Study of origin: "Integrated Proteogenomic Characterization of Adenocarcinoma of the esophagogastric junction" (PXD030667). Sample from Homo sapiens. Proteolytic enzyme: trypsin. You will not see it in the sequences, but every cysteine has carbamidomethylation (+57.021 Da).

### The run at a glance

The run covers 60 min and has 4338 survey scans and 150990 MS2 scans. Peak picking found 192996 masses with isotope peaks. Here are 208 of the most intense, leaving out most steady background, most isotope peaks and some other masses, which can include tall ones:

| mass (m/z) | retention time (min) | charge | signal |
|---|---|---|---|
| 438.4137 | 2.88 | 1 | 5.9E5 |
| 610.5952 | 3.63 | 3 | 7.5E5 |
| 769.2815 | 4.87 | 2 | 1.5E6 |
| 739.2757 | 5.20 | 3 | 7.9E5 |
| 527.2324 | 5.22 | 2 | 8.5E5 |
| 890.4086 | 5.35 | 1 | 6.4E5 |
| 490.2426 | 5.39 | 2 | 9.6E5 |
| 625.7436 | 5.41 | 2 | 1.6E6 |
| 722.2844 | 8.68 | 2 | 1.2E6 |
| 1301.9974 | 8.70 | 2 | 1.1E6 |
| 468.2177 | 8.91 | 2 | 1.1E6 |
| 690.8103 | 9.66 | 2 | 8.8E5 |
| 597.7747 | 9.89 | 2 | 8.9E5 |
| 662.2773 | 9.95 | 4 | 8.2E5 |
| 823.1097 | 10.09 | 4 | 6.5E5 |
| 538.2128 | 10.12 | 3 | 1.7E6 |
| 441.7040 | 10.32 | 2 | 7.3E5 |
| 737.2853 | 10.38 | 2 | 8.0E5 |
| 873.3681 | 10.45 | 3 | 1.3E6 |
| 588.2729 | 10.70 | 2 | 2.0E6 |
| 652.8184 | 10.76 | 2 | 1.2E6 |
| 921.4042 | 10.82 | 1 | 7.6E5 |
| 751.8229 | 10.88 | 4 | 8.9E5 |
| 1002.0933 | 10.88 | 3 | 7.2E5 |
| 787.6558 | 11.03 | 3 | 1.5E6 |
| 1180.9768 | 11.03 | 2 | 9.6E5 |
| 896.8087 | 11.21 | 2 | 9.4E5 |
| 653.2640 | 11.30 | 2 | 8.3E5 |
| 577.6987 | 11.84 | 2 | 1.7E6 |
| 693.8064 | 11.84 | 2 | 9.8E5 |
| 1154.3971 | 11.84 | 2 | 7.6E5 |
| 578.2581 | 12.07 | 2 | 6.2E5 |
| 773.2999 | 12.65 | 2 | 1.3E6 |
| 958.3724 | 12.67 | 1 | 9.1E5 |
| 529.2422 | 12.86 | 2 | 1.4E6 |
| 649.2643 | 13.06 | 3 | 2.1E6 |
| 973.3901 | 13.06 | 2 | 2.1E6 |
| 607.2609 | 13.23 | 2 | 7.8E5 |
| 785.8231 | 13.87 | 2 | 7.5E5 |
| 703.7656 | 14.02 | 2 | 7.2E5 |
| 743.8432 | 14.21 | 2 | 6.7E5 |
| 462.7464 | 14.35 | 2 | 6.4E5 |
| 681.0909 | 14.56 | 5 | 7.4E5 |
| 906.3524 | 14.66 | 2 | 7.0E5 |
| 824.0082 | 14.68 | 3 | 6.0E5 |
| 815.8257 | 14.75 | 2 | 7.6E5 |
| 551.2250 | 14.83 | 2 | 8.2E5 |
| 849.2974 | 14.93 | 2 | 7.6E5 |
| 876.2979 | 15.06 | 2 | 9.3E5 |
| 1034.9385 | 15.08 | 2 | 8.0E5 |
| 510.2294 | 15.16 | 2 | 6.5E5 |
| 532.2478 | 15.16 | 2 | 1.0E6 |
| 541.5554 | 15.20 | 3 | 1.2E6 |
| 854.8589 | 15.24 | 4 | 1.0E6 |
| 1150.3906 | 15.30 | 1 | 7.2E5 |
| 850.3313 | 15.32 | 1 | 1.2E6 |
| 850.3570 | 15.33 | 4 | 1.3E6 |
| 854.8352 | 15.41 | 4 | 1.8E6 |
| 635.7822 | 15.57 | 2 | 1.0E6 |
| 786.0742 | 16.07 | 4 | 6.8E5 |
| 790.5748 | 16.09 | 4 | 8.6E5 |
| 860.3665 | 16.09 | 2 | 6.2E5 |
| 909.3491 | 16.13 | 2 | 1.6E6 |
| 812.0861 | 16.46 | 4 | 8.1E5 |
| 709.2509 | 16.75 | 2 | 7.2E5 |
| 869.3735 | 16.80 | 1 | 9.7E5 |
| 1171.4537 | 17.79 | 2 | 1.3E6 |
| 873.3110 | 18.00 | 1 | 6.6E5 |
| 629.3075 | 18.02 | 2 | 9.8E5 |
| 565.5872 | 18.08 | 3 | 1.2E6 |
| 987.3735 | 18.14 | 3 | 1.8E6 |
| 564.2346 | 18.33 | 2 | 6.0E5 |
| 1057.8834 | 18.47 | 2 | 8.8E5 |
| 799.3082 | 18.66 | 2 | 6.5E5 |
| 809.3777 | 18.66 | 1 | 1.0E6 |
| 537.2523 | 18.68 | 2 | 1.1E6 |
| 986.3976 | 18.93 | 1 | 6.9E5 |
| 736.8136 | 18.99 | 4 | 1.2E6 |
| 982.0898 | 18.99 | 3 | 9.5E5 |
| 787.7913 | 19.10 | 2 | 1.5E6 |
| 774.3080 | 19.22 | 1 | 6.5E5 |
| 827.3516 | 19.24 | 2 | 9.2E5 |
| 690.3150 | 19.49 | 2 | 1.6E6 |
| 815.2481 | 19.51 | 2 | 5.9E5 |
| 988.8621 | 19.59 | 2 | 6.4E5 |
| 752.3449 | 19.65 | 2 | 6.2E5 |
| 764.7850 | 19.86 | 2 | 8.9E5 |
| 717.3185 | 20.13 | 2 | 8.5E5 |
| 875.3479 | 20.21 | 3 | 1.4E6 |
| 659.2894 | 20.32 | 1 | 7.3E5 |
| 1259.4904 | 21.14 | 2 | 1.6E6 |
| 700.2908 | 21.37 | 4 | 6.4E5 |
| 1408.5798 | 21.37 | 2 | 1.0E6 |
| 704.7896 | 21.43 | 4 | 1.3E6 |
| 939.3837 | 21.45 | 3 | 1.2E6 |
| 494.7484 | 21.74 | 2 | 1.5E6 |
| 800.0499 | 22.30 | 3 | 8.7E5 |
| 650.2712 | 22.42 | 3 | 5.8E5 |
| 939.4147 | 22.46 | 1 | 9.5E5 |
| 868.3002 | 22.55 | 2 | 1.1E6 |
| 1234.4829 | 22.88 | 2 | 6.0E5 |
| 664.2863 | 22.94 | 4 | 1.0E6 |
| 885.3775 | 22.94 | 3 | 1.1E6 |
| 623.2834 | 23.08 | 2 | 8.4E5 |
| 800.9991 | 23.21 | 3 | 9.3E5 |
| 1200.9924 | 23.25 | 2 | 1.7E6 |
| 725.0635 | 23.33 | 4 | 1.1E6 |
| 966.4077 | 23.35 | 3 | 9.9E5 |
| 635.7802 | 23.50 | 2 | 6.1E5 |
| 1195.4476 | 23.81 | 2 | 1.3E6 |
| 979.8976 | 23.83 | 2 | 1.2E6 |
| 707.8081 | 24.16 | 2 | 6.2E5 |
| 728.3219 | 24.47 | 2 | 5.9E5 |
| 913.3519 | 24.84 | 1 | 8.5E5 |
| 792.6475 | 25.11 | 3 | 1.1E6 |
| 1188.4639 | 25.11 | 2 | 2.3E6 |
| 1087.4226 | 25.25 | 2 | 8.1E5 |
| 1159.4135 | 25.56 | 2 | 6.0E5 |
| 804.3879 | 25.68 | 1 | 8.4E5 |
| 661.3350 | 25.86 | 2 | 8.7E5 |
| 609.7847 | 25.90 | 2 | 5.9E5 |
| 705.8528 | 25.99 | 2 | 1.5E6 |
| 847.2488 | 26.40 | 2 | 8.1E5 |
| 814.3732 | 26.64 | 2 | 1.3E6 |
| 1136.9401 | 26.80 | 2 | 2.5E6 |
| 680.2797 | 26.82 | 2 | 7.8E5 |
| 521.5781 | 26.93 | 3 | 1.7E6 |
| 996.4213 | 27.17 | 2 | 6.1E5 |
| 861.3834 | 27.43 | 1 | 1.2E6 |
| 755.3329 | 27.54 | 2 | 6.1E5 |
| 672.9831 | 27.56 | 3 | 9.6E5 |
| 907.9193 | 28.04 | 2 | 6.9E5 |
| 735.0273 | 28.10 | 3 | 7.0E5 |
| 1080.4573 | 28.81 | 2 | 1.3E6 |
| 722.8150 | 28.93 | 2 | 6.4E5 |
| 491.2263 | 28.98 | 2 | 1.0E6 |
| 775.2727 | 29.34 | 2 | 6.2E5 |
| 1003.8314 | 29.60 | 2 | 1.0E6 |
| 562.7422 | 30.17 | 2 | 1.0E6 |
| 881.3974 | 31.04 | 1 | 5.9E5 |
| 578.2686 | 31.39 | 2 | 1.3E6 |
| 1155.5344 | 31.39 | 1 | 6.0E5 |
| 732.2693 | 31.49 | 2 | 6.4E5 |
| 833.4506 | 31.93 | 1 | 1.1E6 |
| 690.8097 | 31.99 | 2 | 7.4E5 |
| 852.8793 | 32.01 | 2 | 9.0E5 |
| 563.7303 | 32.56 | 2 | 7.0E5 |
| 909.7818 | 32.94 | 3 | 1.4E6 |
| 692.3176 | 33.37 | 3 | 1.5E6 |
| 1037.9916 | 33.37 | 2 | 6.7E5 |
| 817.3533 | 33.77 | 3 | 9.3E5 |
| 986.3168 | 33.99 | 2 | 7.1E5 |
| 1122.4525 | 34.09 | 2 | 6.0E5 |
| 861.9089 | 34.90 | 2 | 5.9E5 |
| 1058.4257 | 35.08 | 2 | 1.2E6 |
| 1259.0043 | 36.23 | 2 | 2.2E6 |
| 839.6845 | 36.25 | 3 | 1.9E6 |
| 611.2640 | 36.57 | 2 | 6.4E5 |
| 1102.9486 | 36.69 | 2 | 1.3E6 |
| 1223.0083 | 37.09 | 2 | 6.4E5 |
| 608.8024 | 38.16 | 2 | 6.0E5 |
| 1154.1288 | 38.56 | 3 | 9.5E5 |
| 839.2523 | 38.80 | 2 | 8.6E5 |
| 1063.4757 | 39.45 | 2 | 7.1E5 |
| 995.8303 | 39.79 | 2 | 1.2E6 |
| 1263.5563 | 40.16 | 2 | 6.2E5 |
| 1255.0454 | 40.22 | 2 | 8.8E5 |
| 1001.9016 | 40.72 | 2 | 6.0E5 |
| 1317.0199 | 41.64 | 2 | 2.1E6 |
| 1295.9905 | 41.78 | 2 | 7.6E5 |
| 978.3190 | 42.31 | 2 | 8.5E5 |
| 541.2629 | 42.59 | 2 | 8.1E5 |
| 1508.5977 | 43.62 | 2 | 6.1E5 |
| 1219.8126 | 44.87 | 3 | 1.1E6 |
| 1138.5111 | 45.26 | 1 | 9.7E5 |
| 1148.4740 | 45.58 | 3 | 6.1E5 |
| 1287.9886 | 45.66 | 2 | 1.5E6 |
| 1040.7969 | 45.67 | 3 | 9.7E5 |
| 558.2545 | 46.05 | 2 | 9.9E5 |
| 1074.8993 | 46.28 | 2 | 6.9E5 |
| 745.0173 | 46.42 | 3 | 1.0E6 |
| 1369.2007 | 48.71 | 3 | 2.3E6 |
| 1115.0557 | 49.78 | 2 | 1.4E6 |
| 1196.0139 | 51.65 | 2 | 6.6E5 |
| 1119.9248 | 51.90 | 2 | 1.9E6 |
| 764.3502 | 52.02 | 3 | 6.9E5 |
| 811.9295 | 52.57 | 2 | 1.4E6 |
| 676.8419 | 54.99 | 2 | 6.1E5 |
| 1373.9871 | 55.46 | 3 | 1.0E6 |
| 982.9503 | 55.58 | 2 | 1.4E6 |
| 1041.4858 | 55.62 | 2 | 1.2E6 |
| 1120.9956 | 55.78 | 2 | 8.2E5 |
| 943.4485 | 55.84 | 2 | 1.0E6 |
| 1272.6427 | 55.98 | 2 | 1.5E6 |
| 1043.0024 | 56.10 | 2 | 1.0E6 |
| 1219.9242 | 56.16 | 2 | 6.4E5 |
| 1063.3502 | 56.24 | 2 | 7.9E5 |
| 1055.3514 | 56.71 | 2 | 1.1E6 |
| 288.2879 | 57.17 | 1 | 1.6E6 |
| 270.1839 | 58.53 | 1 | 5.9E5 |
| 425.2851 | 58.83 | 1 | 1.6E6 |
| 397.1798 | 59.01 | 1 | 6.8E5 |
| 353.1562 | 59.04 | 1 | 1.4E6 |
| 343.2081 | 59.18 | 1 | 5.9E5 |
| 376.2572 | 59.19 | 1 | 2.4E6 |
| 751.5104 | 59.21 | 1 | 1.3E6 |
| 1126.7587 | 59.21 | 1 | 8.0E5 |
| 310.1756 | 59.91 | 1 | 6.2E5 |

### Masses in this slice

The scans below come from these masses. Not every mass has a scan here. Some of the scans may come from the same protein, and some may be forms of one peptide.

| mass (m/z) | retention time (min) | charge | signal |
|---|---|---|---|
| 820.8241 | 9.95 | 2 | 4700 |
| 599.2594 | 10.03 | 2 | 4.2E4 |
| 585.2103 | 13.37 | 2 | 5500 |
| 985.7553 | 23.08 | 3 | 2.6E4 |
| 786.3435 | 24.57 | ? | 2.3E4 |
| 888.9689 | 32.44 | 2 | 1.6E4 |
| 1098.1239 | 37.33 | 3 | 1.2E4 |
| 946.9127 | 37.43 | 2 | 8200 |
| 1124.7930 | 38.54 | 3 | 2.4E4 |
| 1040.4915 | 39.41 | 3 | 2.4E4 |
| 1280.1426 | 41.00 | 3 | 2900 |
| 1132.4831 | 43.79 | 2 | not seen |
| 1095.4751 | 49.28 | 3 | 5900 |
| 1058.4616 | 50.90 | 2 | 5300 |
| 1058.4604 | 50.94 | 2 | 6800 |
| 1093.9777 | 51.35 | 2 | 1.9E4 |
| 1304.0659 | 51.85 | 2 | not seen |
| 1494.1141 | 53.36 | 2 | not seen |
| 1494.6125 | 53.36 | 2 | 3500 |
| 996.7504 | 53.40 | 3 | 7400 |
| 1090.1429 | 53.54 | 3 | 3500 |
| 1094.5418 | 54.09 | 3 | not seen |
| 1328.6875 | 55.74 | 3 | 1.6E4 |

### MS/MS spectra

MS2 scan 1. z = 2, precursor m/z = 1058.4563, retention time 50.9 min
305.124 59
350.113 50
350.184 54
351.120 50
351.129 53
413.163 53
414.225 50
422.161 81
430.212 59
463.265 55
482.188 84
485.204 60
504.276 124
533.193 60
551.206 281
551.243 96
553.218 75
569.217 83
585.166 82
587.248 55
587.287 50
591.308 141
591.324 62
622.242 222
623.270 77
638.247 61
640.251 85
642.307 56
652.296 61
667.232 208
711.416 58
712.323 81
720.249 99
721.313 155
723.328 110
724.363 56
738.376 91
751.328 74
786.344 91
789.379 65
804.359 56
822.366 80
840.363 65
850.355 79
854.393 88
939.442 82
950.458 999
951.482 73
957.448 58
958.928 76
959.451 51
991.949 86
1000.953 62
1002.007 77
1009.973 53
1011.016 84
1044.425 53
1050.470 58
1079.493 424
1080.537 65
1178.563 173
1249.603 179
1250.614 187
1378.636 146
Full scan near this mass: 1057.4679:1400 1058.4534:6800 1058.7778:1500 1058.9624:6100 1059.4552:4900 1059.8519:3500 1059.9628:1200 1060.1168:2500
Call: SLSS[Phospho]PDAEAVEPDFSSIER (low); alternatively SLS[Phospho]SPDAEAVEPDFSSIER (very low); alternatively S[Phospho]LSSPDAEAVEPDFSSIER (very low)
The peaks do not settle the modification site.
Peak annotations (top candidate):
- 413.163: PDAE internal
- 504.276: y4
- 591.308: y5
- 667.232: b6
- 738.376: y6
- 840.363: b9-H3PO4
- 939.442: b10-H3PO4
- 950.458: y8
- 1079.493: y9
- 1178.563: y10
- 1249.603: y11
- 1250.614: y11 iso1
- 1378.636: y12

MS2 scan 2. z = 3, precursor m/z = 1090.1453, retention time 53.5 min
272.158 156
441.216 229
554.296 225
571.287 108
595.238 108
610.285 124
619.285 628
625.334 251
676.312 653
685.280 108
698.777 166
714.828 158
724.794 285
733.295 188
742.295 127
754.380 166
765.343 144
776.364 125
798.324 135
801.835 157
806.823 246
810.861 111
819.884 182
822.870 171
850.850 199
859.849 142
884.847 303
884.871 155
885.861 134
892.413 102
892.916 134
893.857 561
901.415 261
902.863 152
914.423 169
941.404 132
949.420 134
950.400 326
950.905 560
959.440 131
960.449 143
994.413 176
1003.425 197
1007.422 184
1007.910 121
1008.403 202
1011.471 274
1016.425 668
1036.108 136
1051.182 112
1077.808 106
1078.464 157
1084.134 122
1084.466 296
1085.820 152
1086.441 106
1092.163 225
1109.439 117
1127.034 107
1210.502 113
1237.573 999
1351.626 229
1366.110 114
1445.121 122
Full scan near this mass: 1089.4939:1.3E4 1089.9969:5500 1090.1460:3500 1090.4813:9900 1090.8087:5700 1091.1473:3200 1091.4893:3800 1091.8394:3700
Call: LHSLS[Phospho]TSSDTTADSFSSLNPEEQEALYMK (very low); alternatively LHS[Phospho]LSTSSDTTADSFSSLNPEEQEALYMK (very low); alternatively LHSLSTS[Phospho]SDTTADSFSSLNPEEQEALYMK (very low); alternatively LHSLST[Phospho]SSDTTADSFSSLNPEEQEALYMK (very low)
The peaks do not settle the modification site.
Peak annotations (top candidate):
- 441.216: y3
- 554.296: y4
- 610.285: y10-H2O 2+
- 619.285: y10 2+
- 625.334: y5
- 676.312: y11 2+
- 698.777: b13 2+
- 733.295: b14-H2O 2+
- 742.295: b14 2+
- 754.380: y6
- 776.364: y13 2+
- 806.823: b15-H2O 2+
- 819.884: y14 2+
- 893.857: b17-H2O 2+
- 902.863: b17 2+
- 950.400: b18-H2O 2+
- 950.905: b18-H2O 2+ iso1
- 1007.422: b19-H2O 2+
- 1007.910: b19-NH3 2+
- 1008.403: b9
- 1011.471: y8
- 1016.425: b19 2+
- 1084.134: prec-H2O 3+
- 1084.466: prec-NH3 3+
- 1109.439: b10
- 1210.502: b11
- 1237.573: y10
- 1351.626: y11

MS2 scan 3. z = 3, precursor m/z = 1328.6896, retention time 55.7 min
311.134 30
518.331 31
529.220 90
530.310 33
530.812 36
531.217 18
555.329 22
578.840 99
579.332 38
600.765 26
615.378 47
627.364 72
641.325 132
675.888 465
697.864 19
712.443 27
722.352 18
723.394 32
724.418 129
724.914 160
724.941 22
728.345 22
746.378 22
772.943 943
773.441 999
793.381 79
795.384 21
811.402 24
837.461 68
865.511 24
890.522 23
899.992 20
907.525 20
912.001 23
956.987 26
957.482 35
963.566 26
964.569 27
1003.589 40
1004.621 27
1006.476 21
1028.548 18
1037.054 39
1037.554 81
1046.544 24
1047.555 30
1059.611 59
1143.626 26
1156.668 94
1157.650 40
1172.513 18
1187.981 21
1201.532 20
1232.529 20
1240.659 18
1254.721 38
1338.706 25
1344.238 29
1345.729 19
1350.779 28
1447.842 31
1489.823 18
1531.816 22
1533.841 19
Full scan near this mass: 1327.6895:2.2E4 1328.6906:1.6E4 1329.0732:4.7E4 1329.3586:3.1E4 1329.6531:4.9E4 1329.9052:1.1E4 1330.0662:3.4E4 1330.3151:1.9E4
Call: ALEQQAST[Phospho]PPPPPPPPLLPGSSAEPPPPPPPPPLPSVGAK (medium); alternatively ALEQQAS[Phospho]TPPPPPPPPLLPGSSAEPPPPPPPPPLPSVGAK (very low)
The peaks do not settle the modification site.
Peak annotations (top candidate):
- 518.331: PPPLL internal
- 529.220: PGSSAE internal
- 530.310: y11 2+
- 530.812: y11 2+ iso1
- 578.840: y12 2+
- 627.364: y13 2+
- 641.325: b6
- 675.888: y14 2+
- 724.418: y15 2+
- 724.914: y15 2+ iso1
- 728.345: b7
- 772.943: y16 2+
- 773.441: y16 2+ iso1
- 811.402: b8-H3PO4
- 837.461: y17 2+
- 865.511: y9
- 1028.548: y22-NH3 2+
- 1037.054: y22 2+
- 1037.554: y22 2+ iso1
- 1059.611: y11
- 1156.668: y12
- 1344.238: y28 2+
- 1350.779: y14
- 1447.842: y15
- 1489.823: y31 2+

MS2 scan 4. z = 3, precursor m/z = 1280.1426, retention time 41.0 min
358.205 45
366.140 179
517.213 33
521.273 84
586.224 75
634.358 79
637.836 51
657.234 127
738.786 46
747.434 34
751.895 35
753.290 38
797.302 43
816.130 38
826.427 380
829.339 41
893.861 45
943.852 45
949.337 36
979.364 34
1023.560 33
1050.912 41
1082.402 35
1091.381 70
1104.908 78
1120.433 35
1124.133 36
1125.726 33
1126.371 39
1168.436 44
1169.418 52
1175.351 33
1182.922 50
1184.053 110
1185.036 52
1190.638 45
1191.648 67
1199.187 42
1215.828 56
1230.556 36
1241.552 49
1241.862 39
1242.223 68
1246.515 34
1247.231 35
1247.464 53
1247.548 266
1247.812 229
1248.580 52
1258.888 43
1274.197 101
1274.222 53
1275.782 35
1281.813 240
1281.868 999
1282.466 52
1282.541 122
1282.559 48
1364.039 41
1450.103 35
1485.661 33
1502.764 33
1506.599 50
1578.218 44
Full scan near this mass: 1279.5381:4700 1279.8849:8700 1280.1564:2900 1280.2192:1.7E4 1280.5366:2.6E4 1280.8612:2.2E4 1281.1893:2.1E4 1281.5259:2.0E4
Call: no reliable match

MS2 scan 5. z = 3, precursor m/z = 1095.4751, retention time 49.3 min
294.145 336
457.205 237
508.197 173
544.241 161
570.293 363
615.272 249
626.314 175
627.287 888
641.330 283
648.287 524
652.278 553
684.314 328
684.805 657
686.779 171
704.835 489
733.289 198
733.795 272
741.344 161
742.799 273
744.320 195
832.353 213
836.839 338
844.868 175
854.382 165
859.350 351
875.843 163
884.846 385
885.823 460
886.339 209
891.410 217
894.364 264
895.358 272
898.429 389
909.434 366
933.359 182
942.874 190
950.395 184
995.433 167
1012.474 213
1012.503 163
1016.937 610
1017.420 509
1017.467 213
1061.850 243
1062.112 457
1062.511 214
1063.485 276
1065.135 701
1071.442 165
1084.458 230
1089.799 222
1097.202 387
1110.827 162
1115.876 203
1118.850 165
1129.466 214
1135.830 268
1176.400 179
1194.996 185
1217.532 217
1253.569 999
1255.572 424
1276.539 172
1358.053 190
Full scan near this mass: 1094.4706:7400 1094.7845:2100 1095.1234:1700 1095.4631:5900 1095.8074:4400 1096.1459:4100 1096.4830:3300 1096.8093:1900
Call: LHSLS[Phospho]TSSDTTADSFSSLNPEEQEALYM[Oxidation]K (very low); alternatively LHS[Phospho]LSTSSDTTADSFSSLNPEEQEALYM[Oxidation]K (very low); alternatively LHSLSTS[Phospho]SDTTADSFSSLNPEEQEALYM[Oxidation]K (very low); alternatively LHSLSTSS[Phospho]DTTADSFSSLNPEEQEALYM[Oxidation]K (very low)
The peaks do not settle the modification site.
Peak annotations (top candidate):
- 294.145: y2
- 457.205: y3
- 570.293: y4
- 627.287: y10 2+
- 641.330: y5
- 684.314: y11 2+
- 733.289: b14-H2O 2+
- 733.795: b14-H2O 2+ iso1
- 859.350: b16 2+
- 898.429: y7
- 950.395: b18-H2O 2+
- 1089.799: prec-NH3 3+
- 1129.466: b21 2+
- 1253.569: y10
- 1358.053: b25 2+

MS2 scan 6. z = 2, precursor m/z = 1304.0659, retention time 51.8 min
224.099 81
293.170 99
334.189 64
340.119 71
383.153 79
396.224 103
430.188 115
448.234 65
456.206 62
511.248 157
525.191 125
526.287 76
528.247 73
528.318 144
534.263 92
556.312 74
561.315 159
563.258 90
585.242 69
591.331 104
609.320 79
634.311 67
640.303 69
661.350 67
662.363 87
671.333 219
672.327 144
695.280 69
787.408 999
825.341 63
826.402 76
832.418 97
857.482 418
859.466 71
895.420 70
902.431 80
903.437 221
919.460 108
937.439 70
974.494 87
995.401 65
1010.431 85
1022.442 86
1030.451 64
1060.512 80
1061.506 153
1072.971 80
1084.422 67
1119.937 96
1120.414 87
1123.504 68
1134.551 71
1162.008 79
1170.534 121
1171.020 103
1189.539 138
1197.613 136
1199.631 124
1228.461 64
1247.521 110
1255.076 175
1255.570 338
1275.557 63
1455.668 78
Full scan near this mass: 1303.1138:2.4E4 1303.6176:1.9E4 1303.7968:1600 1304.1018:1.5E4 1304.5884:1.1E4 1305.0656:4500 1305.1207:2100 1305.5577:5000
Call: LGPQDS[Phospho]DPTEANLESADPELCIR (low); alternatively LGPQDSDPT[Phospho]EANLESADPELCIR (low)
The peaks do not settle the modification site.
Peak annotations (top candidate):
- 396.224: b4
- 448.234: y3
- 511.248: b5
- 561.315: y4
- 787.408: y6
- 902.431: y7
- 1022.442: b10-H3PO4
- 1060.512: y9
- 1120.414: b10
- 1189.539: y10
- 1247.521: y22 2+
- 1255.076: prec-H3PO4 2+
- 1255.570: prec-H3PO4 2+ iso1

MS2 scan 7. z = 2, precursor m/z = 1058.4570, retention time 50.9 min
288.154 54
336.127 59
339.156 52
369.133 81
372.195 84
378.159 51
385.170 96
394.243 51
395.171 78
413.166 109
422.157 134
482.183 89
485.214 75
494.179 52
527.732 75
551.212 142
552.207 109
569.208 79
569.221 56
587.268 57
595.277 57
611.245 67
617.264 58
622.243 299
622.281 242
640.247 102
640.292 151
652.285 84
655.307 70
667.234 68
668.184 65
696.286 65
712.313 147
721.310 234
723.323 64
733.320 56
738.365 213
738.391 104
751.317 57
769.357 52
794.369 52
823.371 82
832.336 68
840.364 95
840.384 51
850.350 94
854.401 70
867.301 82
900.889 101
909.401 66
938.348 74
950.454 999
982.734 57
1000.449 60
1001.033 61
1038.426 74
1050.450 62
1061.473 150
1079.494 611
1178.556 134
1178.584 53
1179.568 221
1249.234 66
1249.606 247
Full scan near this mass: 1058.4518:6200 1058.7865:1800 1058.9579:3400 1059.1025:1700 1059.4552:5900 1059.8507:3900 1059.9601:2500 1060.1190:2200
Call: SLSS[Phospho]PDAEAVEPDFSSIER (fairly high); alternatively SLS[Phospho]SPDAEAVEPDFSSIER (very low)
The peaks do not settle the modification site.
Peak annotations (top candidate):
- 288.154: b3
- 413.166: PDAE internal
- 552.207: b5
- 640.292: b7-H3PO4
- 667.234: b6
- 738.365: y6
- 840.364: b9-H3PO4
- 867.301: b8
- 909.401: y17-H3PO4 2+
- 938.348: b9
- 950.454: y8
- 1061.473: y9-H2O
- 1079.494: y9
- 1178.556: y10
- 1249.606: y11

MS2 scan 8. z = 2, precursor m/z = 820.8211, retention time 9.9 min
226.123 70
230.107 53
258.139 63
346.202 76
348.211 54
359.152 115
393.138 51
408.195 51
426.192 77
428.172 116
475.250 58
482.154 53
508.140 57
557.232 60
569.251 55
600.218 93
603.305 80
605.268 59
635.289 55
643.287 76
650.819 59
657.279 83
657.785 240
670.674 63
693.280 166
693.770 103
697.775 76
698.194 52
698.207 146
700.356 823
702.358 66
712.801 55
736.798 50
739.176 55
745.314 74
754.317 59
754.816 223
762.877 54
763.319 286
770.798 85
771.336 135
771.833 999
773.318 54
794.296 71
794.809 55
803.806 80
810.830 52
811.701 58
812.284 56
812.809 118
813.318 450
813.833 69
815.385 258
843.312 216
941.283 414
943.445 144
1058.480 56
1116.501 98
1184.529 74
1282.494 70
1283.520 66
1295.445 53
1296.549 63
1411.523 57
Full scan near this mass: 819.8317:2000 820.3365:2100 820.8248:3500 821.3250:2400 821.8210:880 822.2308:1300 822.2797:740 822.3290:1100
Call: TQES[Phospho]GDQDPQEAQK (high)
Peak annotations:
- 258.139: y2-NH3
- 346.202: y3
- 359.152: b3
- 408.195: y7 2+
- 428.172: b4-H3PO4
- 475.250: y4
- 508.140: b4-H2O
- 600.218: b6-H3PO4
- 603.305: y5
- 657.279: y12-H3PO4 2+
- 698.207: b6
- 700.356: y6
- 771.833: prec-H3PO4 2+
- 815.385: y7
- 843.312: b8-H3PO4
- 941.283: b8
- 943.445: y8
- 1058.480: y9
- 1184.529: y11-H3PO4
- 1282.494: y11
- 1295.445: b11
- 1411.523: y12

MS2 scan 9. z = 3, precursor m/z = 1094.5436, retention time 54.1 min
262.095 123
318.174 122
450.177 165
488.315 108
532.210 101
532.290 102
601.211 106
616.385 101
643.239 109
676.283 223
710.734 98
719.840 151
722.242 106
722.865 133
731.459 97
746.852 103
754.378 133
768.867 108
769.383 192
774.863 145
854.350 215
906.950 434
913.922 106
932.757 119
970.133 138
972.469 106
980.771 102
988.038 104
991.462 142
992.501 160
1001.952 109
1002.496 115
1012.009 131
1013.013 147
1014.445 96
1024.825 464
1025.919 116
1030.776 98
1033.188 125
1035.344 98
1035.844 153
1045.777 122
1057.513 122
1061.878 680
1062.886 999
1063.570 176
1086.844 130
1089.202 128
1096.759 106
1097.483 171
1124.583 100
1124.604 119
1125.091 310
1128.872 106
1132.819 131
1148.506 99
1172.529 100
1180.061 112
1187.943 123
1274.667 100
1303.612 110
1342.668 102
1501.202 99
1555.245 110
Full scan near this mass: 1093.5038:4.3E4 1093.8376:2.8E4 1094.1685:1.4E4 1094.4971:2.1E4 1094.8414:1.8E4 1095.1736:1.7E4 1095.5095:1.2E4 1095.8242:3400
Call: LPS[Phospho]VEEAEVPKPLPPASKDEDEDIQSILR (low)
Peak annotations:
- 488.315: y4
- 616.385: y5
- 906.950: y16 2+
- 1012.009: y18 2+
- 1061.878: prec-H3PO4 3+
- 1124.604: y20 2+

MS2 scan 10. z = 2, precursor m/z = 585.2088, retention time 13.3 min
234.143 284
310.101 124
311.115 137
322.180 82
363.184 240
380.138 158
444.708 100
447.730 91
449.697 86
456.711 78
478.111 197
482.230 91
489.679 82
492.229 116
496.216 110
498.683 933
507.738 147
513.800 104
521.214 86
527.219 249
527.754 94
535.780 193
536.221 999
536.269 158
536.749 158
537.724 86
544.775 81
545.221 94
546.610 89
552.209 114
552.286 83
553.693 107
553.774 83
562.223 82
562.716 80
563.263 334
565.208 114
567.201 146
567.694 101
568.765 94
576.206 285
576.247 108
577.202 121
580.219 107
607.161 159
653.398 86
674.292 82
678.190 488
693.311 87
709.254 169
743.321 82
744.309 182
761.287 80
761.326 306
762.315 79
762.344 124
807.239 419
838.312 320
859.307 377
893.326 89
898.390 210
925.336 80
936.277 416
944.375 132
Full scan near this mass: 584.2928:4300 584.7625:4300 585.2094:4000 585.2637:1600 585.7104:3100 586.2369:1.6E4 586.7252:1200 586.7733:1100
Call: [Acetyl]-MHS[Phospho]EAEESK (high)
Peak annotations:
- 234.143: y2
- 311.115: b2
- 363.184: y3
- 380.138: b3-H3PO4
- 449.697: y8-H3PO4 2+
- 478.111: b3
- 489.679: y8-H2O 2+
- 492.229: y4
- 498.683: y8 2+
- 536.221: prec-H3PO4 2+
- 563.263: y5
- 576.206: prec-H2O 2+
- 580.219: b5-H3PO4
- 607.161: b4
- 674.292: y6-H2O
- 678.190: b5
- 709.254: b6-H3PO4
- 761.326: y7-H3PO4
- 807.239: b6
- 838.312: b7-H3PO4
- 859.307: y7
- 898.390: y8-H3PO4
- 925.336: b8-H3PO4
- 936.277: b7

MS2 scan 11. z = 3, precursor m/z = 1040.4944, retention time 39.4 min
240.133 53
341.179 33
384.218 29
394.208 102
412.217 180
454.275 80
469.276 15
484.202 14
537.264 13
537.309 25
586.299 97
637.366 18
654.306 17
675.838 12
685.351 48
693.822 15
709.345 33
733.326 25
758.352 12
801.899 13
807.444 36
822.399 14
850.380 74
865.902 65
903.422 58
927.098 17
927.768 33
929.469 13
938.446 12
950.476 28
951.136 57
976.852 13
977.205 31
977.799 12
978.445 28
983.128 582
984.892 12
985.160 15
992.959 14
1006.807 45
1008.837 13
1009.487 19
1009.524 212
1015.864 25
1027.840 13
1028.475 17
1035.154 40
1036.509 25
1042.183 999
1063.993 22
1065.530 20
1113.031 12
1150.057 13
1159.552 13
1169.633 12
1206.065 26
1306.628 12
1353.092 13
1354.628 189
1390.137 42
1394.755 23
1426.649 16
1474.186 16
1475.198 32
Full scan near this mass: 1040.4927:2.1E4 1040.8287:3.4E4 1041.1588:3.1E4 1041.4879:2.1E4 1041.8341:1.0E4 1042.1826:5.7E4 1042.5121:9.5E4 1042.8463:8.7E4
Call: none found

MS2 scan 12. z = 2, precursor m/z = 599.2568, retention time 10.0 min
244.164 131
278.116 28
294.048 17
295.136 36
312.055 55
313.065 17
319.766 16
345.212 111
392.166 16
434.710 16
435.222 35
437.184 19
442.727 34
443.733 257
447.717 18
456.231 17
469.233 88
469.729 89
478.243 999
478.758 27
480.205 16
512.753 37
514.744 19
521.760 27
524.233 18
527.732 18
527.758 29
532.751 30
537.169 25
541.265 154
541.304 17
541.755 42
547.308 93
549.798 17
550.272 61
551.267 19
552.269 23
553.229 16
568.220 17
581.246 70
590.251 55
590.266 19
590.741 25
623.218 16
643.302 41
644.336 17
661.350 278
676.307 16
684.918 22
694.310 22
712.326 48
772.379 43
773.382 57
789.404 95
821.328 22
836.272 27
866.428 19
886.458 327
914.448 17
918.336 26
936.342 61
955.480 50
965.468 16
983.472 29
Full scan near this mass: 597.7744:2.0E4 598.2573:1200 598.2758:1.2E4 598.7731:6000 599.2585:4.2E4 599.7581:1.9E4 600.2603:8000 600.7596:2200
Call: GSS[Phospho]PQNTTTPK (high)
Peak annotations:
- 244.164: y2
- 294.048: b3-H2O
- 312.055: b3
- 345.212: y3
- 435.222: y8-NH3 2+
- 443.733: y8 2+
- 478.243: y9-H3PO4 2+
- 521.760: y10-H3PO4 2+
- 537.169: b5
- 547.308: y5
- 550.272: prec-H3PO4 2+
- 553.229: b6-H3PO4
- 590.251: prec-H2O 2+
- 590.741: prec-NH3 2+
- 643.302: PQNTTT internal
- 661.350: y6
- 772.379: y7-NH3
- 789.404: y7
- 836.272: b8-NH3
- 886.458: y8
- 936.342: b9-H2O
- 955.480: y9-H3PO4

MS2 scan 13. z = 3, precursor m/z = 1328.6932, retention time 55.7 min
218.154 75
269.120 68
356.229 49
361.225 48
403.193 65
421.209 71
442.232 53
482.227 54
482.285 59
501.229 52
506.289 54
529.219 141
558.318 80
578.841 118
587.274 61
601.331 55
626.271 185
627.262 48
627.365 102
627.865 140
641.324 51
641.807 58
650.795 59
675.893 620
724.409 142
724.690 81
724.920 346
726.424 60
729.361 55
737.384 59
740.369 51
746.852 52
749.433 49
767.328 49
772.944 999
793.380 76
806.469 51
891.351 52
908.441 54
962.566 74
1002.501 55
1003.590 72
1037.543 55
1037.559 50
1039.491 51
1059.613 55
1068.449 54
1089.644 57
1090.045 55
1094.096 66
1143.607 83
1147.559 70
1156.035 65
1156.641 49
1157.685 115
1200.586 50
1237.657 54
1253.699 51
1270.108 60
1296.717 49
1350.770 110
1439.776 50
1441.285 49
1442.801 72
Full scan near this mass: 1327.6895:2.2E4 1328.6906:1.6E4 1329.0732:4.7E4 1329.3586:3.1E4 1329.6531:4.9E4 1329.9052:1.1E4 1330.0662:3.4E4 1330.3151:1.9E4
Call: ALEQQAST[Phospho]PPPPPPPPLLPGSSAEPPPPPPPPPLPSVGAK (low); alternatively ALEQQAS[Phospho]TPPPPPPPPLLPGSSAEPPPPPPPPPLPSVGAK (very low)
The peaks do not settle the modification site.
Peak annotations (top candidate):
- 218.154: y2
- 356.229: y4-H2O
- 421.209: EPPP internal
- 442.232: b4
- 558.318: y6
- 578.841: y12 2+
- 627.365: y13 2+
- 627.865: y13 2+ iso1
- 641.324: b6
- 675.893: y14 2+
- 724.409: y15 2+
- 772.944: y16 2+
- 891.351: b8-H2O
- 908.441: b9-H3PO4
- 962.566: y10
- 1059.613: y11
- 1350.770: y14
- 1441.285: y30 2+

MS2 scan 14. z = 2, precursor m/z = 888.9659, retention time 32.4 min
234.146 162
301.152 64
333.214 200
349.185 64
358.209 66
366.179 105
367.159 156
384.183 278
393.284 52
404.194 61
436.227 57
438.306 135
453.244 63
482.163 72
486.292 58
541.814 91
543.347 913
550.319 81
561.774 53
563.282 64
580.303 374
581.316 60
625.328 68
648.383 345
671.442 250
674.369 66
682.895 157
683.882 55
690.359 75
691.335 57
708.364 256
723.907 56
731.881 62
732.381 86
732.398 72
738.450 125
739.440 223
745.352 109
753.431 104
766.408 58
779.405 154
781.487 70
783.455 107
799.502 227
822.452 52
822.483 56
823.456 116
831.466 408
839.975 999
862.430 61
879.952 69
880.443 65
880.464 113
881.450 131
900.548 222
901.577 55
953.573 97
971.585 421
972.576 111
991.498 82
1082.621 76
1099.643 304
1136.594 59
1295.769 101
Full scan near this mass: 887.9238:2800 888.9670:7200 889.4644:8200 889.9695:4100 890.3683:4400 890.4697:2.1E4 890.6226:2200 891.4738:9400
Call: NSLS[Phospho]PVQATQKPLVSK (high)
Peak annotations:
- 234.146: y2
- 301.152: QAT internal
- 333.214: y3
- 358.209: TQK internal
- 384.183: b4-H3PO4
- 438.306: KPLV internal
- 482.163: b4
- 486.292: y9 2+
- 541.814: y10-NH3 2+
- 543.347: y5
- 550.319: y10 2+
- 580.303: b6-H3PO4
- 625.328: PVQATQ internal
- 648.383: y12 2+
- 671.442: y6
- 682.895: y13-H3PO4 2+
- 708.364: b7-H3PO4
- 731.881: y13 2+
- 732.381: y13 2+ iso1
- 739.440: y14-H3PO4 2+
- 779.405: b8-H3PO4
- 781.487: y7-H2O
- 799.502: y7
- 839.975: prec-H3PO4 2+
- 879.952: prec-H2O 2+
- 880.443: prec-NH3 2+
- 900.548: y8
- 953.573: y9-H2O
- 971.585: y9
- 1082.621: y10-NH3
- 1099.643: y10
- 1136.594: b11-H3PO4
- 1295.769: y12

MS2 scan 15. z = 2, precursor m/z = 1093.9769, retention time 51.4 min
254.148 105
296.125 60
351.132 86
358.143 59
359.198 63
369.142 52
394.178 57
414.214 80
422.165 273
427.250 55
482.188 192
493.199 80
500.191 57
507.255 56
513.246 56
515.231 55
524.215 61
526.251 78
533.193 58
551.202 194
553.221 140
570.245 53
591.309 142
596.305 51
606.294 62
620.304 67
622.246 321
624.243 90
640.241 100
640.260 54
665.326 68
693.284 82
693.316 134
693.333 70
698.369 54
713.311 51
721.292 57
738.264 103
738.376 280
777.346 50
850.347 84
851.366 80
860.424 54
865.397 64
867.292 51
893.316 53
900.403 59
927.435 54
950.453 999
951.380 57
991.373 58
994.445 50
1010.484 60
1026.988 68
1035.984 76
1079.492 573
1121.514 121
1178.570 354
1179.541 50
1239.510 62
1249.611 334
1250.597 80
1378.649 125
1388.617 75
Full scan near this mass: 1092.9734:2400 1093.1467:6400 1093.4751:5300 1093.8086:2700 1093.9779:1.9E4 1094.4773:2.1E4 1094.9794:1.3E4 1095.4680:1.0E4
Relative to scan 7, the neutral mass is about 71.04 Da heavier. The peaks in common include that scan's y6, y8, y9, y10 and y11. Moved by the same mass: scan 7's b3 to 359.198 (b4 here), b6 to 738.264 (b7 here).
Call: ASLSS[Phospho]PDAEAVEPDFSSIER (medium); alternatively ASLS[Phospho]SPDAEAVEPDFSSIER (very low)
The peaks do not settle the modification site.
Peak annotations (top candidate):
- 254.148: b3-H2O
- 359.198: b4
- 591.309: y5
- 738.264: b7
- 738.376: y6
- 950.453: y8
- 991.373: b10-H2O
- 1010.484: b11-H3PO4
- 1079.492: y9
- 1178.570: y10
- 1249.611: y11
- 1378.649: y12

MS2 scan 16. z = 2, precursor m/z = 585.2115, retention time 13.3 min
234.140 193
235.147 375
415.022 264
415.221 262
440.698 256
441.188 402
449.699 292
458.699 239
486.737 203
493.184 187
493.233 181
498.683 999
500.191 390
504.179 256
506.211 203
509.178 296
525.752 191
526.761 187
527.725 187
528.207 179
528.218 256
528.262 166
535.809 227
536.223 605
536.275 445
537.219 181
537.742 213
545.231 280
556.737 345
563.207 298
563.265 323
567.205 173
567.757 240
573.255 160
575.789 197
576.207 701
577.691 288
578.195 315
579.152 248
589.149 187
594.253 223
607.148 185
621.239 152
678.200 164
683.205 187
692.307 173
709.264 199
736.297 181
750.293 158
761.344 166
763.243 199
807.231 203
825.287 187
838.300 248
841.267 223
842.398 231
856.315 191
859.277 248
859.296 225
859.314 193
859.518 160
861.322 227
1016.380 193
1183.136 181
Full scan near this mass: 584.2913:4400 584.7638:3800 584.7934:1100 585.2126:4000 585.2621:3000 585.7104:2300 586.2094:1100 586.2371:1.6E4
Same precursor as scan 10 and at about the same time. The peaks in common include scan 10's b4, b5, b6, y5, y7 and y8 2+.
Call: [Acetyl]-MHS[Phospho]EAEESK (high)
Peak annotations:
- 449.699: y8-H3PO4 2+
- 498.683: y8 2+
- 509.178: b4-H3PO4
- 536.223: prec-H3PO4 2+
- 563.265: y5
- 576.207: prec-H2O 2+
- 589.149: b4-H2O
- 607.148: b4
- 678.200: b5
- 692.307: y6
- 709.264: b6-H3PO4
- 761.344: y7-H3PO4
- 807.231: b6
- 838.300: b7-H3PO4
- 859.314: y7

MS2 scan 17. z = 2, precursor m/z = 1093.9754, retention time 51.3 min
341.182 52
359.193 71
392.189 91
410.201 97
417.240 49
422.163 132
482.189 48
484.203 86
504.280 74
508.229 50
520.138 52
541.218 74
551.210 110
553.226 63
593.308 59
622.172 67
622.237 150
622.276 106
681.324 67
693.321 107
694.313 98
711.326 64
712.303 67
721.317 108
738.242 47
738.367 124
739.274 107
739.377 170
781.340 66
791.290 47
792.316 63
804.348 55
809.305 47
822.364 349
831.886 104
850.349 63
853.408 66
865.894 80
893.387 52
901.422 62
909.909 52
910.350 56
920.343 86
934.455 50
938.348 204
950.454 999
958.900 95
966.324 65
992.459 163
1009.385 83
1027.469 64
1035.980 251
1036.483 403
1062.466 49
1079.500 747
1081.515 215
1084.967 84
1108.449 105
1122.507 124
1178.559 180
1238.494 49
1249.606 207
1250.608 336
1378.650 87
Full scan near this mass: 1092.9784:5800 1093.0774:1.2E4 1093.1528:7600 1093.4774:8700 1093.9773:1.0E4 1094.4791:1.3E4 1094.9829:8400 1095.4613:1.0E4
Compared with scan 7, this peptide measures about 71.04 Da heavier. Recurring here: scan 7's y6, y8, y9, y10 and y11. Moved by the same mass: that scan's b3 to 359.193 (b4 here), b8 to 938.348 (b9 here), b9 to 1009.385 (b10 here).
Call: ASLSS[Phospho]PDAEAVEPDFSSIER (fairly high)
Peak annotations:
- 341.182: b4-H2O
- 359.193: b4
- 417.240: y3
- 484.203: PDAEA internal
- 504.280: y4
- 681.324: y12-NH3 2+
- 711.326: b8-H3PO4
- 738.367: y6
- 791.290: b8-H2O
- 809.305: b8
- 853.408: y7
- 865.894: y16-H3PO4 2+
- 910.350: a9
- 920.343: b9-H2O
- 938.348: b9
- 950.454: y8
- 1009.385: b10
- 1062.466: y9-NH3
- 1079.500: y9
- 1084.967: prec-H2O 2+
- 1108.449: b11
- 1178.559: y10
- 1249.606: y11
- 1378.650: y12

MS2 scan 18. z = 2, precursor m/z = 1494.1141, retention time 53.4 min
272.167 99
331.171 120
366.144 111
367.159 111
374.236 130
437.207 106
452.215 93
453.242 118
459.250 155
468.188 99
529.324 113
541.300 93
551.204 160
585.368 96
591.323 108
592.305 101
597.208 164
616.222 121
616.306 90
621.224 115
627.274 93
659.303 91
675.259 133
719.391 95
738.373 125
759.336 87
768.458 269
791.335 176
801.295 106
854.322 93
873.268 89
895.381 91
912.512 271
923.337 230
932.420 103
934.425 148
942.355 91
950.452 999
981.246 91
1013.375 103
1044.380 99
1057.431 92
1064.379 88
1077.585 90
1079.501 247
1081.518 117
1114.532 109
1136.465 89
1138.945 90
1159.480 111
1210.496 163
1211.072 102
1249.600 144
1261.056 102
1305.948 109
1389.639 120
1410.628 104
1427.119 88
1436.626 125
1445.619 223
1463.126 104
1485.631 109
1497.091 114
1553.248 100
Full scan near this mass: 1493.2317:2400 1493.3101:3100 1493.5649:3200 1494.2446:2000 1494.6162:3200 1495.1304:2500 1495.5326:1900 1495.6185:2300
Compared with scan 17, the neutral mass is about 800.28 Da heavier. Shared peaks include that scan's y6, y8, y9 and y11. Moved by the same mass: that scan's b4 to 1159.480 (b10 here).
Call: EHNSM[Oxidation]WASLSS[Phospho]PDAEAVEPDFSSIER (medium)
Peak annotations:
- 468.188: b4
- 597.208: b5-H2O
- 738.373: y6
- 801.295: b6
- 854.322: b7-H2O
- 950.452: y8
- 1079.501: y9
- 1159.480: b10
- 1249.600: y11

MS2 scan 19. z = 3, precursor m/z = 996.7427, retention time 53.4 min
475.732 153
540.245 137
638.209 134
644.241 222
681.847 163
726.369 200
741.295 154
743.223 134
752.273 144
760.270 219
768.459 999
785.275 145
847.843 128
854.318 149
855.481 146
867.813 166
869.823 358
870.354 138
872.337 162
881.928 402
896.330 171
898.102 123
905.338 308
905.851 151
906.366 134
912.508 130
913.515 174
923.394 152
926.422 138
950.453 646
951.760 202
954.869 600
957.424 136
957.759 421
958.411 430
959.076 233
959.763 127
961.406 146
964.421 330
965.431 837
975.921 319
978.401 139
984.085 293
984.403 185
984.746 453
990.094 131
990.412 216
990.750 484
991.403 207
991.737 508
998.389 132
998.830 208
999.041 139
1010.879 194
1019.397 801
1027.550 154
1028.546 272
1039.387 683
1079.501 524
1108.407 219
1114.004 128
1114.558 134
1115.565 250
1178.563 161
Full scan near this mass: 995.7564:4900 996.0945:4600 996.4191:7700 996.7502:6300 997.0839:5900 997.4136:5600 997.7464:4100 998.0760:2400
Call: EHNSM[Oxidation]WASLSS[Phospho]PDAEAVEPDFSSIER via the M+1 peak (very low); alternatively EHNSM[Oxidation]WAS[Phospho]LSSPDAEAVEPDFSSIER via the M+1 peak (very low); alternatively EHNSM[Oxidation]WASLS[Phospho]SPDAEAVEPDFSSIER via the M+1 peak (very low)
The peaks do not settle the modification site.
Peak annotations (top candidate):
- 475.732: y8 2+
- 540.245: y9 2+
- 854.318: b7-H2O
- 869.823: b15 2+
- 872.337: b7
- 896.330: b16-H2O 2+
- 905.338: b16 2+
- 906.366: y16-NH3 2+
- 950.453: y8
- 954.869: b17 2+
- 958.411: y17 2+
- 990.412: prec-H2O 3+
- 990.750: prec-NH3 3+
- 1010.879: b18-NH3 2+
- 1019.397: b18 2+
- 1079.501: y9
- 1178.563: y10

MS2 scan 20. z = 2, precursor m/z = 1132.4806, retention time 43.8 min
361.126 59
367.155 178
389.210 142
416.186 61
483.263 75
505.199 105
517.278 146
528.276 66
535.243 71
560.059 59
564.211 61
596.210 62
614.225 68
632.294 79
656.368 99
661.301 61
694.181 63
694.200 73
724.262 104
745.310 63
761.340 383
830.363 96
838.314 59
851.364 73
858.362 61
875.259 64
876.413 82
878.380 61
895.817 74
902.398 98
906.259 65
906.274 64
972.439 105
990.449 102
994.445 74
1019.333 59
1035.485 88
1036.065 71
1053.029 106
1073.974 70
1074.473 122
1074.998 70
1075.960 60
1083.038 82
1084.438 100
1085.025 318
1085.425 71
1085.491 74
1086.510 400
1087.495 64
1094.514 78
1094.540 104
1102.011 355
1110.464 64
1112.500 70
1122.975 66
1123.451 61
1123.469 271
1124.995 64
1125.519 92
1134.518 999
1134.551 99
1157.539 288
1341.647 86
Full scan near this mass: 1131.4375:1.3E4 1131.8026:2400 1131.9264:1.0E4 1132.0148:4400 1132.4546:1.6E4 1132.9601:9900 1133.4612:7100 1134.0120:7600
Call: RPQTPTPS[Phospho]EQDADPGPAS[Phospho]PR (very low); alternatively RPQTPT[Phospho]PSEQDADPGPAS[Phospho]PR (very low); alternatively RPQT[Phospho]PTPSEQDADPGPAS[Phospho]PR (very low); alternatively PAY[Phospho]SPASWSSRSAVDLSCSR (very low)
Peak annotations (top candidate):
- 483.263: b4
- 761.340: y7
- 858.362: y8-H2O
- 1074.473: b9
- 1123.469: prec-H2O 2+

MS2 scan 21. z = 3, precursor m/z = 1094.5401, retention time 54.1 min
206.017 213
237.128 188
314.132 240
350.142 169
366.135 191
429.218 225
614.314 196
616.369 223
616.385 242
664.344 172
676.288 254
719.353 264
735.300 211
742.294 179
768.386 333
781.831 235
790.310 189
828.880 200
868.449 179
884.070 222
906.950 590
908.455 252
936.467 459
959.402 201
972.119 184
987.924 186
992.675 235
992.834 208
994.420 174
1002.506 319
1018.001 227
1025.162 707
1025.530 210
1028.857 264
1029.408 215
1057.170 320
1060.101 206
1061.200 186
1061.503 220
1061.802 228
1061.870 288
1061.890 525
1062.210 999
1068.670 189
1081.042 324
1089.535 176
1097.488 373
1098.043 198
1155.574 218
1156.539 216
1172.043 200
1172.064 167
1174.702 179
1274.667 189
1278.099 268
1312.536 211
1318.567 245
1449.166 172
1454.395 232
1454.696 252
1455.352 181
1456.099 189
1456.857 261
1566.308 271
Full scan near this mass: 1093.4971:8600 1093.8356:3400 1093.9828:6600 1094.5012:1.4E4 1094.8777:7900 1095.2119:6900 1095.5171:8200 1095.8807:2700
Call: LPS[Phospho]VEEAEVPKPLPPASKDEDEDIQSILR (low)
Peak annotations:
- 350.142: a3
- 616.385: y5
- 735.300: b6
- 906.950: y16 2+
- 936.467: b9-H3PO4
- 1061.890: prec-H3PO4 3+

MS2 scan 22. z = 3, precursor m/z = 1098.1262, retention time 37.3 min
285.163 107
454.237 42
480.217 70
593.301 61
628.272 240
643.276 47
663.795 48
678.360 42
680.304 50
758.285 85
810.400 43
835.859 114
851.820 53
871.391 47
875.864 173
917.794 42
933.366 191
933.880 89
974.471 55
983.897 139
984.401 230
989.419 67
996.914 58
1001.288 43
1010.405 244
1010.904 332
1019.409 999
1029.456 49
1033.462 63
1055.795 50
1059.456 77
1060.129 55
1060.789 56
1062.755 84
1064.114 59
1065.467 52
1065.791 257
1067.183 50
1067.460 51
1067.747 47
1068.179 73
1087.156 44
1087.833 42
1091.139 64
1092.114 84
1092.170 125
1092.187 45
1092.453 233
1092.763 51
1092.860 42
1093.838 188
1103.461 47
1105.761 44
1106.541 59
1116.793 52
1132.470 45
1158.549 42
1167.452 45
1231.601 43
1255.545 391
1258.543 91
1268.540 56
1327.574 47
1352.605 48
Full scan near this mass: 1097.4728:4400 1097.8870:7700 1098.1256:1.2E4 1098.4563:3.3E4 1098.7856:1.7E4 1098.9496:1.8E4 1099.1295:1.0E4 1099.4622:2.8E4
Call: GARPPAAGPGGDEDEDEEDTAPESALDTS[Phospho]LDK (low); alternatively GARPPAAGPGGDEDEDEEDTAPESALDT[Phospho]SLDK (very low)
The peaks do not settle the modification site.
Peak annotations (top candidate):
- 285.163: b3
- 628.272: y11 2+
- 643.276: y5
- 663.795: y12 2+
- 678.360: b8
- 680.304: b15-H2O 2+
- 758.285: y6
- 871.391: y7
- 875.864: b18 2+
- 933.366: b19 2+
- 983.897: b20 2+
- 984.401: b20 2+ iso1
- 1010.405: b21-H2O 2+
- 1010.904: b21-NH3 2+
- 1019.409: b21 2+
- 1029.456: y9
- 1065.467: prec-H3PO4 3+
- 1092.114: prec-H2O 3+
- 1092.453: prec-NH3 3+
- 1132.470: b23 2+
- 1167.452: b24-NH3 2+
- 1255.545: y11

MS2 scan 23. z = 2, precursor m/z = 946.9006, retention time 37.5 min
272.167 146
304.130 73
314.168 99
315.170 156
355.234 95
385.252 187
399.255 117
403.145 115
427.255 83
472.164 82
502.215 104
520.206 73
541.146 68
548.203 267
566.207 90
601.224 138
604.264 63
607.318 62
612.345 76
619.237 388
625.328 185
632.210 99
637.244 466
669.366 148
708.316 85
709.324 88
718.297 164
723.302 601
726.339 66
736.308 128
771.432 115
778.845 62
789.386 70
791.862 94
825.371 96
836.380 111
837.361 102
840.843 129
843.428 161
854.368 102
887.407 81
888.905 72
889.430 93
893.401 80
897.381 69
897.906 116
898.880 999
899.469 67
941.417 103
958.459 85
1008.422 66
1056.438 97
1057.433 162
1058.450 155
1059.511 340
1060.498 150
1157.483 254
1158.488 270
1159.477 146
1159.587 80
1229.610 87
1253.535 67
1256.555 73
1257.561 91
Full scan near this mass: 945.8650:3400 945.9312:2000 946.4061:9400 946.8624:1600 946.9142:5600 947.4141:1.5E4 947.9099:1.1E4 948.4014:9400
Call: SFSEDAVTDSSGS[Phospho]GTLPR (medium); alternatively SFSEDAVTDSSGSGT[Phospho]LPR (very low)
The peaks do not settle the modification site.
Peak annotations (top candidate):
- 272.167: y2
- 304.130: b3-H2O
- 385.252: y3
- 403.145: SEDA internal
- 520.206: y10-NH3 2+
- 548.203: b5-H2O
- 566.207: b5
- 612.345: y6-H3PO4
- 619.237: b6-H2O
- 637.244: b6
- 669.366: y7-H3PO4
- 708.316: a7
- 718.297: b7-H2O
- 736.308: b7
- 836.380: y8-H2O
- 837.361: b8
- 843.428: y9-H3PO4
- 854.368: y8
- 897.906: prec-H3PO4 2+
- 941.417: y9
- 958.459: y10-H3PO4
- 1056.438: y10
- 1059.511: y11-H3PO4
- 1157.483: y11
- 1158.488: y11 iso1
- 1229.610: y13-H3PO4
- 1256.555: y12
- 1257.561: y12 iso1

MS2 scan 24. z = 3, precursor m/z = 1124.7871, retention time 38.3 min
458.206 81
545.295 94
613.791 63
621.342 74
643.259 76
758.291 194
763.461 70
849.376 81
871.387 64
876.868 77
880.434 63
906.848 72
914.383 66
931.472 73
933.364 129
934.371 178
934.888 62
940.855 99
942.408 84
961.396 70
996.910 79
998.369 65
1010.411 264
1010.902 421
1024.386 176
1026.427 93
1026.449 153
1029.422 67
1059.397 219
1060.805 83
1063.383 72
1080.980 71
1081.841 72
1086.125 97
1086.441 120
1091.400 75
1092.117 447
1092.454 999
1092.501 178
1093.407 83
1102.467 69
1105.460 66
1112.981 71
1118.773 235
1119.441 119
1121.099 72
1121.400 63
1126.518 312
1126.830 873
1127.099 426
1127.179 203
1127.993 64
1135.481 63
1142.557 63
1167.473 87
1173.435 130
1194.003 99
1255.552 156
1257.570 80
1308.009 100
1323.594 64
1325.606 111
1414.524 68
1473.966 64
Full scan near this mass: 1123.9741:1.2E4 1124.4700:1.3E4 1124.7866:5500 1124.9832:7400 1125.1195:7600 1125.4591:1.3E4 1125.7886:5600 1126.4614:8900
Call: GARPPAAGPGGDEDEDEEDT[Phospho]APESALDTS[Phospho]LDK (medium); alternatively GARPPAAGPGGDEDEDEEDT[Phospho]APESALDT[Phospho]SLDK (very low)
The peaks do not settle the modification site.
Peak annotations (top candidate):
- 545.295: y5-H3PO4
- 621.342: b7
- 643.259: y5
- 758.291: y6
- 871.387: y7
- 931.472: y9-H3PO4
- 933.364: b19 2+
- 940.855: y16 2+
- 942.408: y8
- 998.369: y17 2+
- 1010.411: b21-H3PO4 2+
- 1029.422: y9
- 1059.397: b21 2+
- 1092.117: prec-H3PO4 3+
- 1092.454: prec-H3PO4 3+ iso1
- 1118.773: prec-H2O 3+
- 1255.552: y11
- 1308.009: b26 2+

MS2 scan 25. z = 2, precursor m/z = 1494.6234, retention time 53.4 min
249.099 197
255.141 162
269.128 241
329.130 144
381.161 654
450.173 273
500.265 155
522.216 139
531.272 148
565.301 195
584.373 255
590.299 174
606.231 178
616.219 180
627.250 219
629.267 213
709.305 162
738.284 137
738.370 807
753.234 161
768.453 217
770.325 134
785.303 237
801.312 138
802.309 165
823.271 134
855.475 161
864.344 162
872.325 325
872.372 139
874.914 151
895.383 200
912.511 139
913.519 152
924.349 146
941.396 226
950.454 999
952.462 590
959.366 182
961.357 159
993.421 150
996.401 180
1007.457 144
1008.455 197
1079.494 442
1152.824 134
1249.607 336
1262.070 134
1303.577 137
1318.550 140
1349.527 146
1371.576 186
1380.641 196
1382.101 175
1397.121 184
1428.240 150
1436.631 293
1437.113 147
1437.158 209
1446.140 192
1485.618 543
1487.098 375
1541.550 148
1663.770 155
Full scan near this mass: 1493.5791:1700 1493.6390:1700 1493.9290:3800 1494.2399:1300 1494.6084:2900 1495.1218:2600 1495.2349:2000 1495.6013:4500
Call: EHNSM[Oxidation]WASLS[Phospho]SPDAEAVEPDFSSIER via the M+1 peak (low); alternatively EHNSM[Oxidation]WASLSS[Phospho]PDAEAVEPDFSSIER via the M+1 peak (low)
The peaks do not settle the modification site.
Peak annotations (top candidate):
- 249.099: b2-H2O
- 450.173: b4-H2O
- 738.370: y6
- 801.312: b6
- 802.309: b6 iso1
- 872.325: b7
- 874.914: y16 2+
- 950.454: y8
- 959.366: b8
- 1008.455: b9-CH4SO
- 1079.494: y9
- 1249.607: y11
- 1380.641: y25-H3PO4 2+
- 1485.618: prec-NH3 2+

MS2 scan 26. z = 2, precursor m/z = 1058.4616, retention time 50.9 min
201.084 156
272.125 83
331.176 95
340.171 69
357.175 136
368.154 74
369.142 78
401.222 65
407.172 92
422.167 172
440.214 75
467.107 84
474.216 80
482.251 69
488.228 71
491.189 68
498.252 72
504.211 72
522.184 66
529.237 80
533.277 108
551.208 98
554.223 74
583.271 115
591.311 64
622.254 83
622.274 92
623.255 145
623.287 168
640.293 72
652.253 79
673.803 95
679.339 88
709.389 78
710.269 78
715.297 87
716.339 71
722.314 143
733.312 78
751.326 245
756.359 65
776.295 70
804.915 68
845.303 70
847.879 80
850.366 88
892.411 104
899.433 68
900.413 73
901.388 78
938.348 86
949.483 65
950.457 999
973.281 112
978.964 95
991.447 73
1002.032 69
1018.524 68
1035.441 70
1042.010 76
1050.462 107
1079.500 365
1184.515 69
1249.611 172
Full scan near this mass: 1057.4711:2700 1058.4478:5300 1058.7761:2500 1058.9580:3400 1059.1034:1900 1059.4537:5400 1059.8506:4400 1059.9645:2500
The same precursor as scan 7 and at about the same time. Shared peaks include scan 7's b9, y8, y9 and y11.
Call: SLSS[Phospho]PDAEAVEPDFSSIER (low); alternatively S[Phospho]LSSPDAEAVEPDFSSIER (very low); alternatively SLS[Phospho]SPDAEAVEPDFSSIER (very low)
The peaks do not settle the modification site.
Peak annotations (top candidate):
- 272.125: AEA internal
- 357.175: b4-H3PO4
- 583.271: PDAEAV internal
- 591.311: y5
- 640.293: b7-H3PO4
- 716.339: y13-H2O 2+
- 938.348: b9
- 950.457: y8
- 1079.500: y9
- 1249.611: y11

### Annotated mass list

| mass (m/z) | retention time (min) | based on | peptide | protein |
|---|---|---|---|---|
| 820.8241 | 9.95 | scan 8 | TQES[Phospho]GDQDPQEAQK | LAD1 |
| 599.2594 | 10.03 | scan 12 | GSS[Phospho]PQNTTTPK | INF2 |
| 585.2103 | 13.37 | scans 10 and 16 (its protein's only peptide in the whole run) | [Acetyl]-MHS[Phospho]EAEESK | TNFAIP8 (rests on one peptide) |
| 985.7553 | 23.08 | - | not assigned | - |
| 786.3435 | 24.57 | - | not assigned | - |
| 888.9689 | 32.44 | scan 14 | NSLS[Phospho]PVQATQKPLVSK | LAD1 |
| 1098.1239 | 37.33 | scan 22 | GARPPAAGPGGDEDEDEEDTAPESALDTS[Phospho]LDK (site uncertain) | INF2 |
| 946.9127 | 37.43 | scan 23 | SFSEDAVTDSSGS[Phospho]GTLPR (site uncertain) | INF2 |
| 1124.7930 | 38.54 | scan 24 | GARPPAAGPGGDEDEDEEDT[Phospho]APESALDTS[Phospho]LDK (site uncertain) | INF2 |
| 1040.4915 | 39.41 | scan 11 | not assigned | - |
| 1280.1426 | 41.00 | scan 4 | not assigned | - |
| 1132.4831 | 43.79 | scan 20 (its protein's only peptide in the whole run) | RPQTPTPS[Phospho]EQDADPGPAS[Phospho]PR (only a guess) | ZSCAN1, if the peptide is right (rests on one peptide) |
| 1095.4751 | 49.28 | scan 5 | LHSLS[Phospho]TSSDTTADSFSSLNPEEQEALYM[Oxidation]K (only a guess) | OSBPL7, if the peptide is right |
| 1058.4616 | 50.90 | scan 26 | SLSS[Phospho]PDAEAVEPDFSSIER (site uncertain) | INF2 |
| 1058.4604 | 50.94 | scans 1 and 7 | SLSS[Phospho]PDAEAVEPDFSSIER (site uncertain) | INF2 |
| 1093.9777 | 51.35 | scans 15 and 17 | ASLSS[Phospho]PDAEAVEPDFSSIER | INF2 |
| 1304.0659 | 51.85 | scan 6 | LGPQDS[Phospho]DPTEANLESADPELCIR (site uncertain) | INF2 |
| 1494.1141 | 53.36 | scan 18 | EHNSM[Oxidation]WASLSS[Phospho]PDAEAVEPDFSSIER (uncertain) | INF2, if the peptide is right |
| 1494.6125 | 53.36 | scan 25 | EHNSM[Oxidation]WASLS[Phospho]SPDAEAVEPDFSSIER via the M+1 peak (site uncertain) | INF2 |
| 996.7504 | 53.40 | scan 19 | EHNSM[Oxidation]WASLSS[Phospho]PDAEAVEPDFSSIER via the M+1 peak (only a guess) | INF2, if the peptide is right |
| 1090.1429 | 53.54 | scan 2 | LHSLS[Phospho]TSSDTTADSFSSLNPEEQEALYMK (site uncertain) | OSBPL7 |
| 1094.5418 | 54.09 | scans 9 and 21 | LPS[Phospho]VEEAEVPKPLPPASKDEDEDIQSILR (uncertain) | LAD1, if the peptide is right |
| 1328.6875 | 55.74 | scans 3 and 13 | ALEQQAST[Phospho]PPPPPPPPLLPGSSAEPPPPPPPPPLPSVGAK (site uncertain) | INF2 |

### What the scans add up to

- Scans 1, 3, 6, 7, 12, 13, 15, 17, 22, 23, 24, 25 and 26: 8 peptides of Inverted formin-2 (INF2, Q27J81). These scans cover residues 18-40, 370-380, 413-452, 579-604 and 1160-1209 of its 1249 residues. Scans 18 and 19 may belong here too.
- Scans 8 and 14: 2 peptides of Ladinin-1 (LAD1, O00515). These scans cover residues 120-135 and 482-495 of its 517 residues. Scans 9 and 21 may belong here too.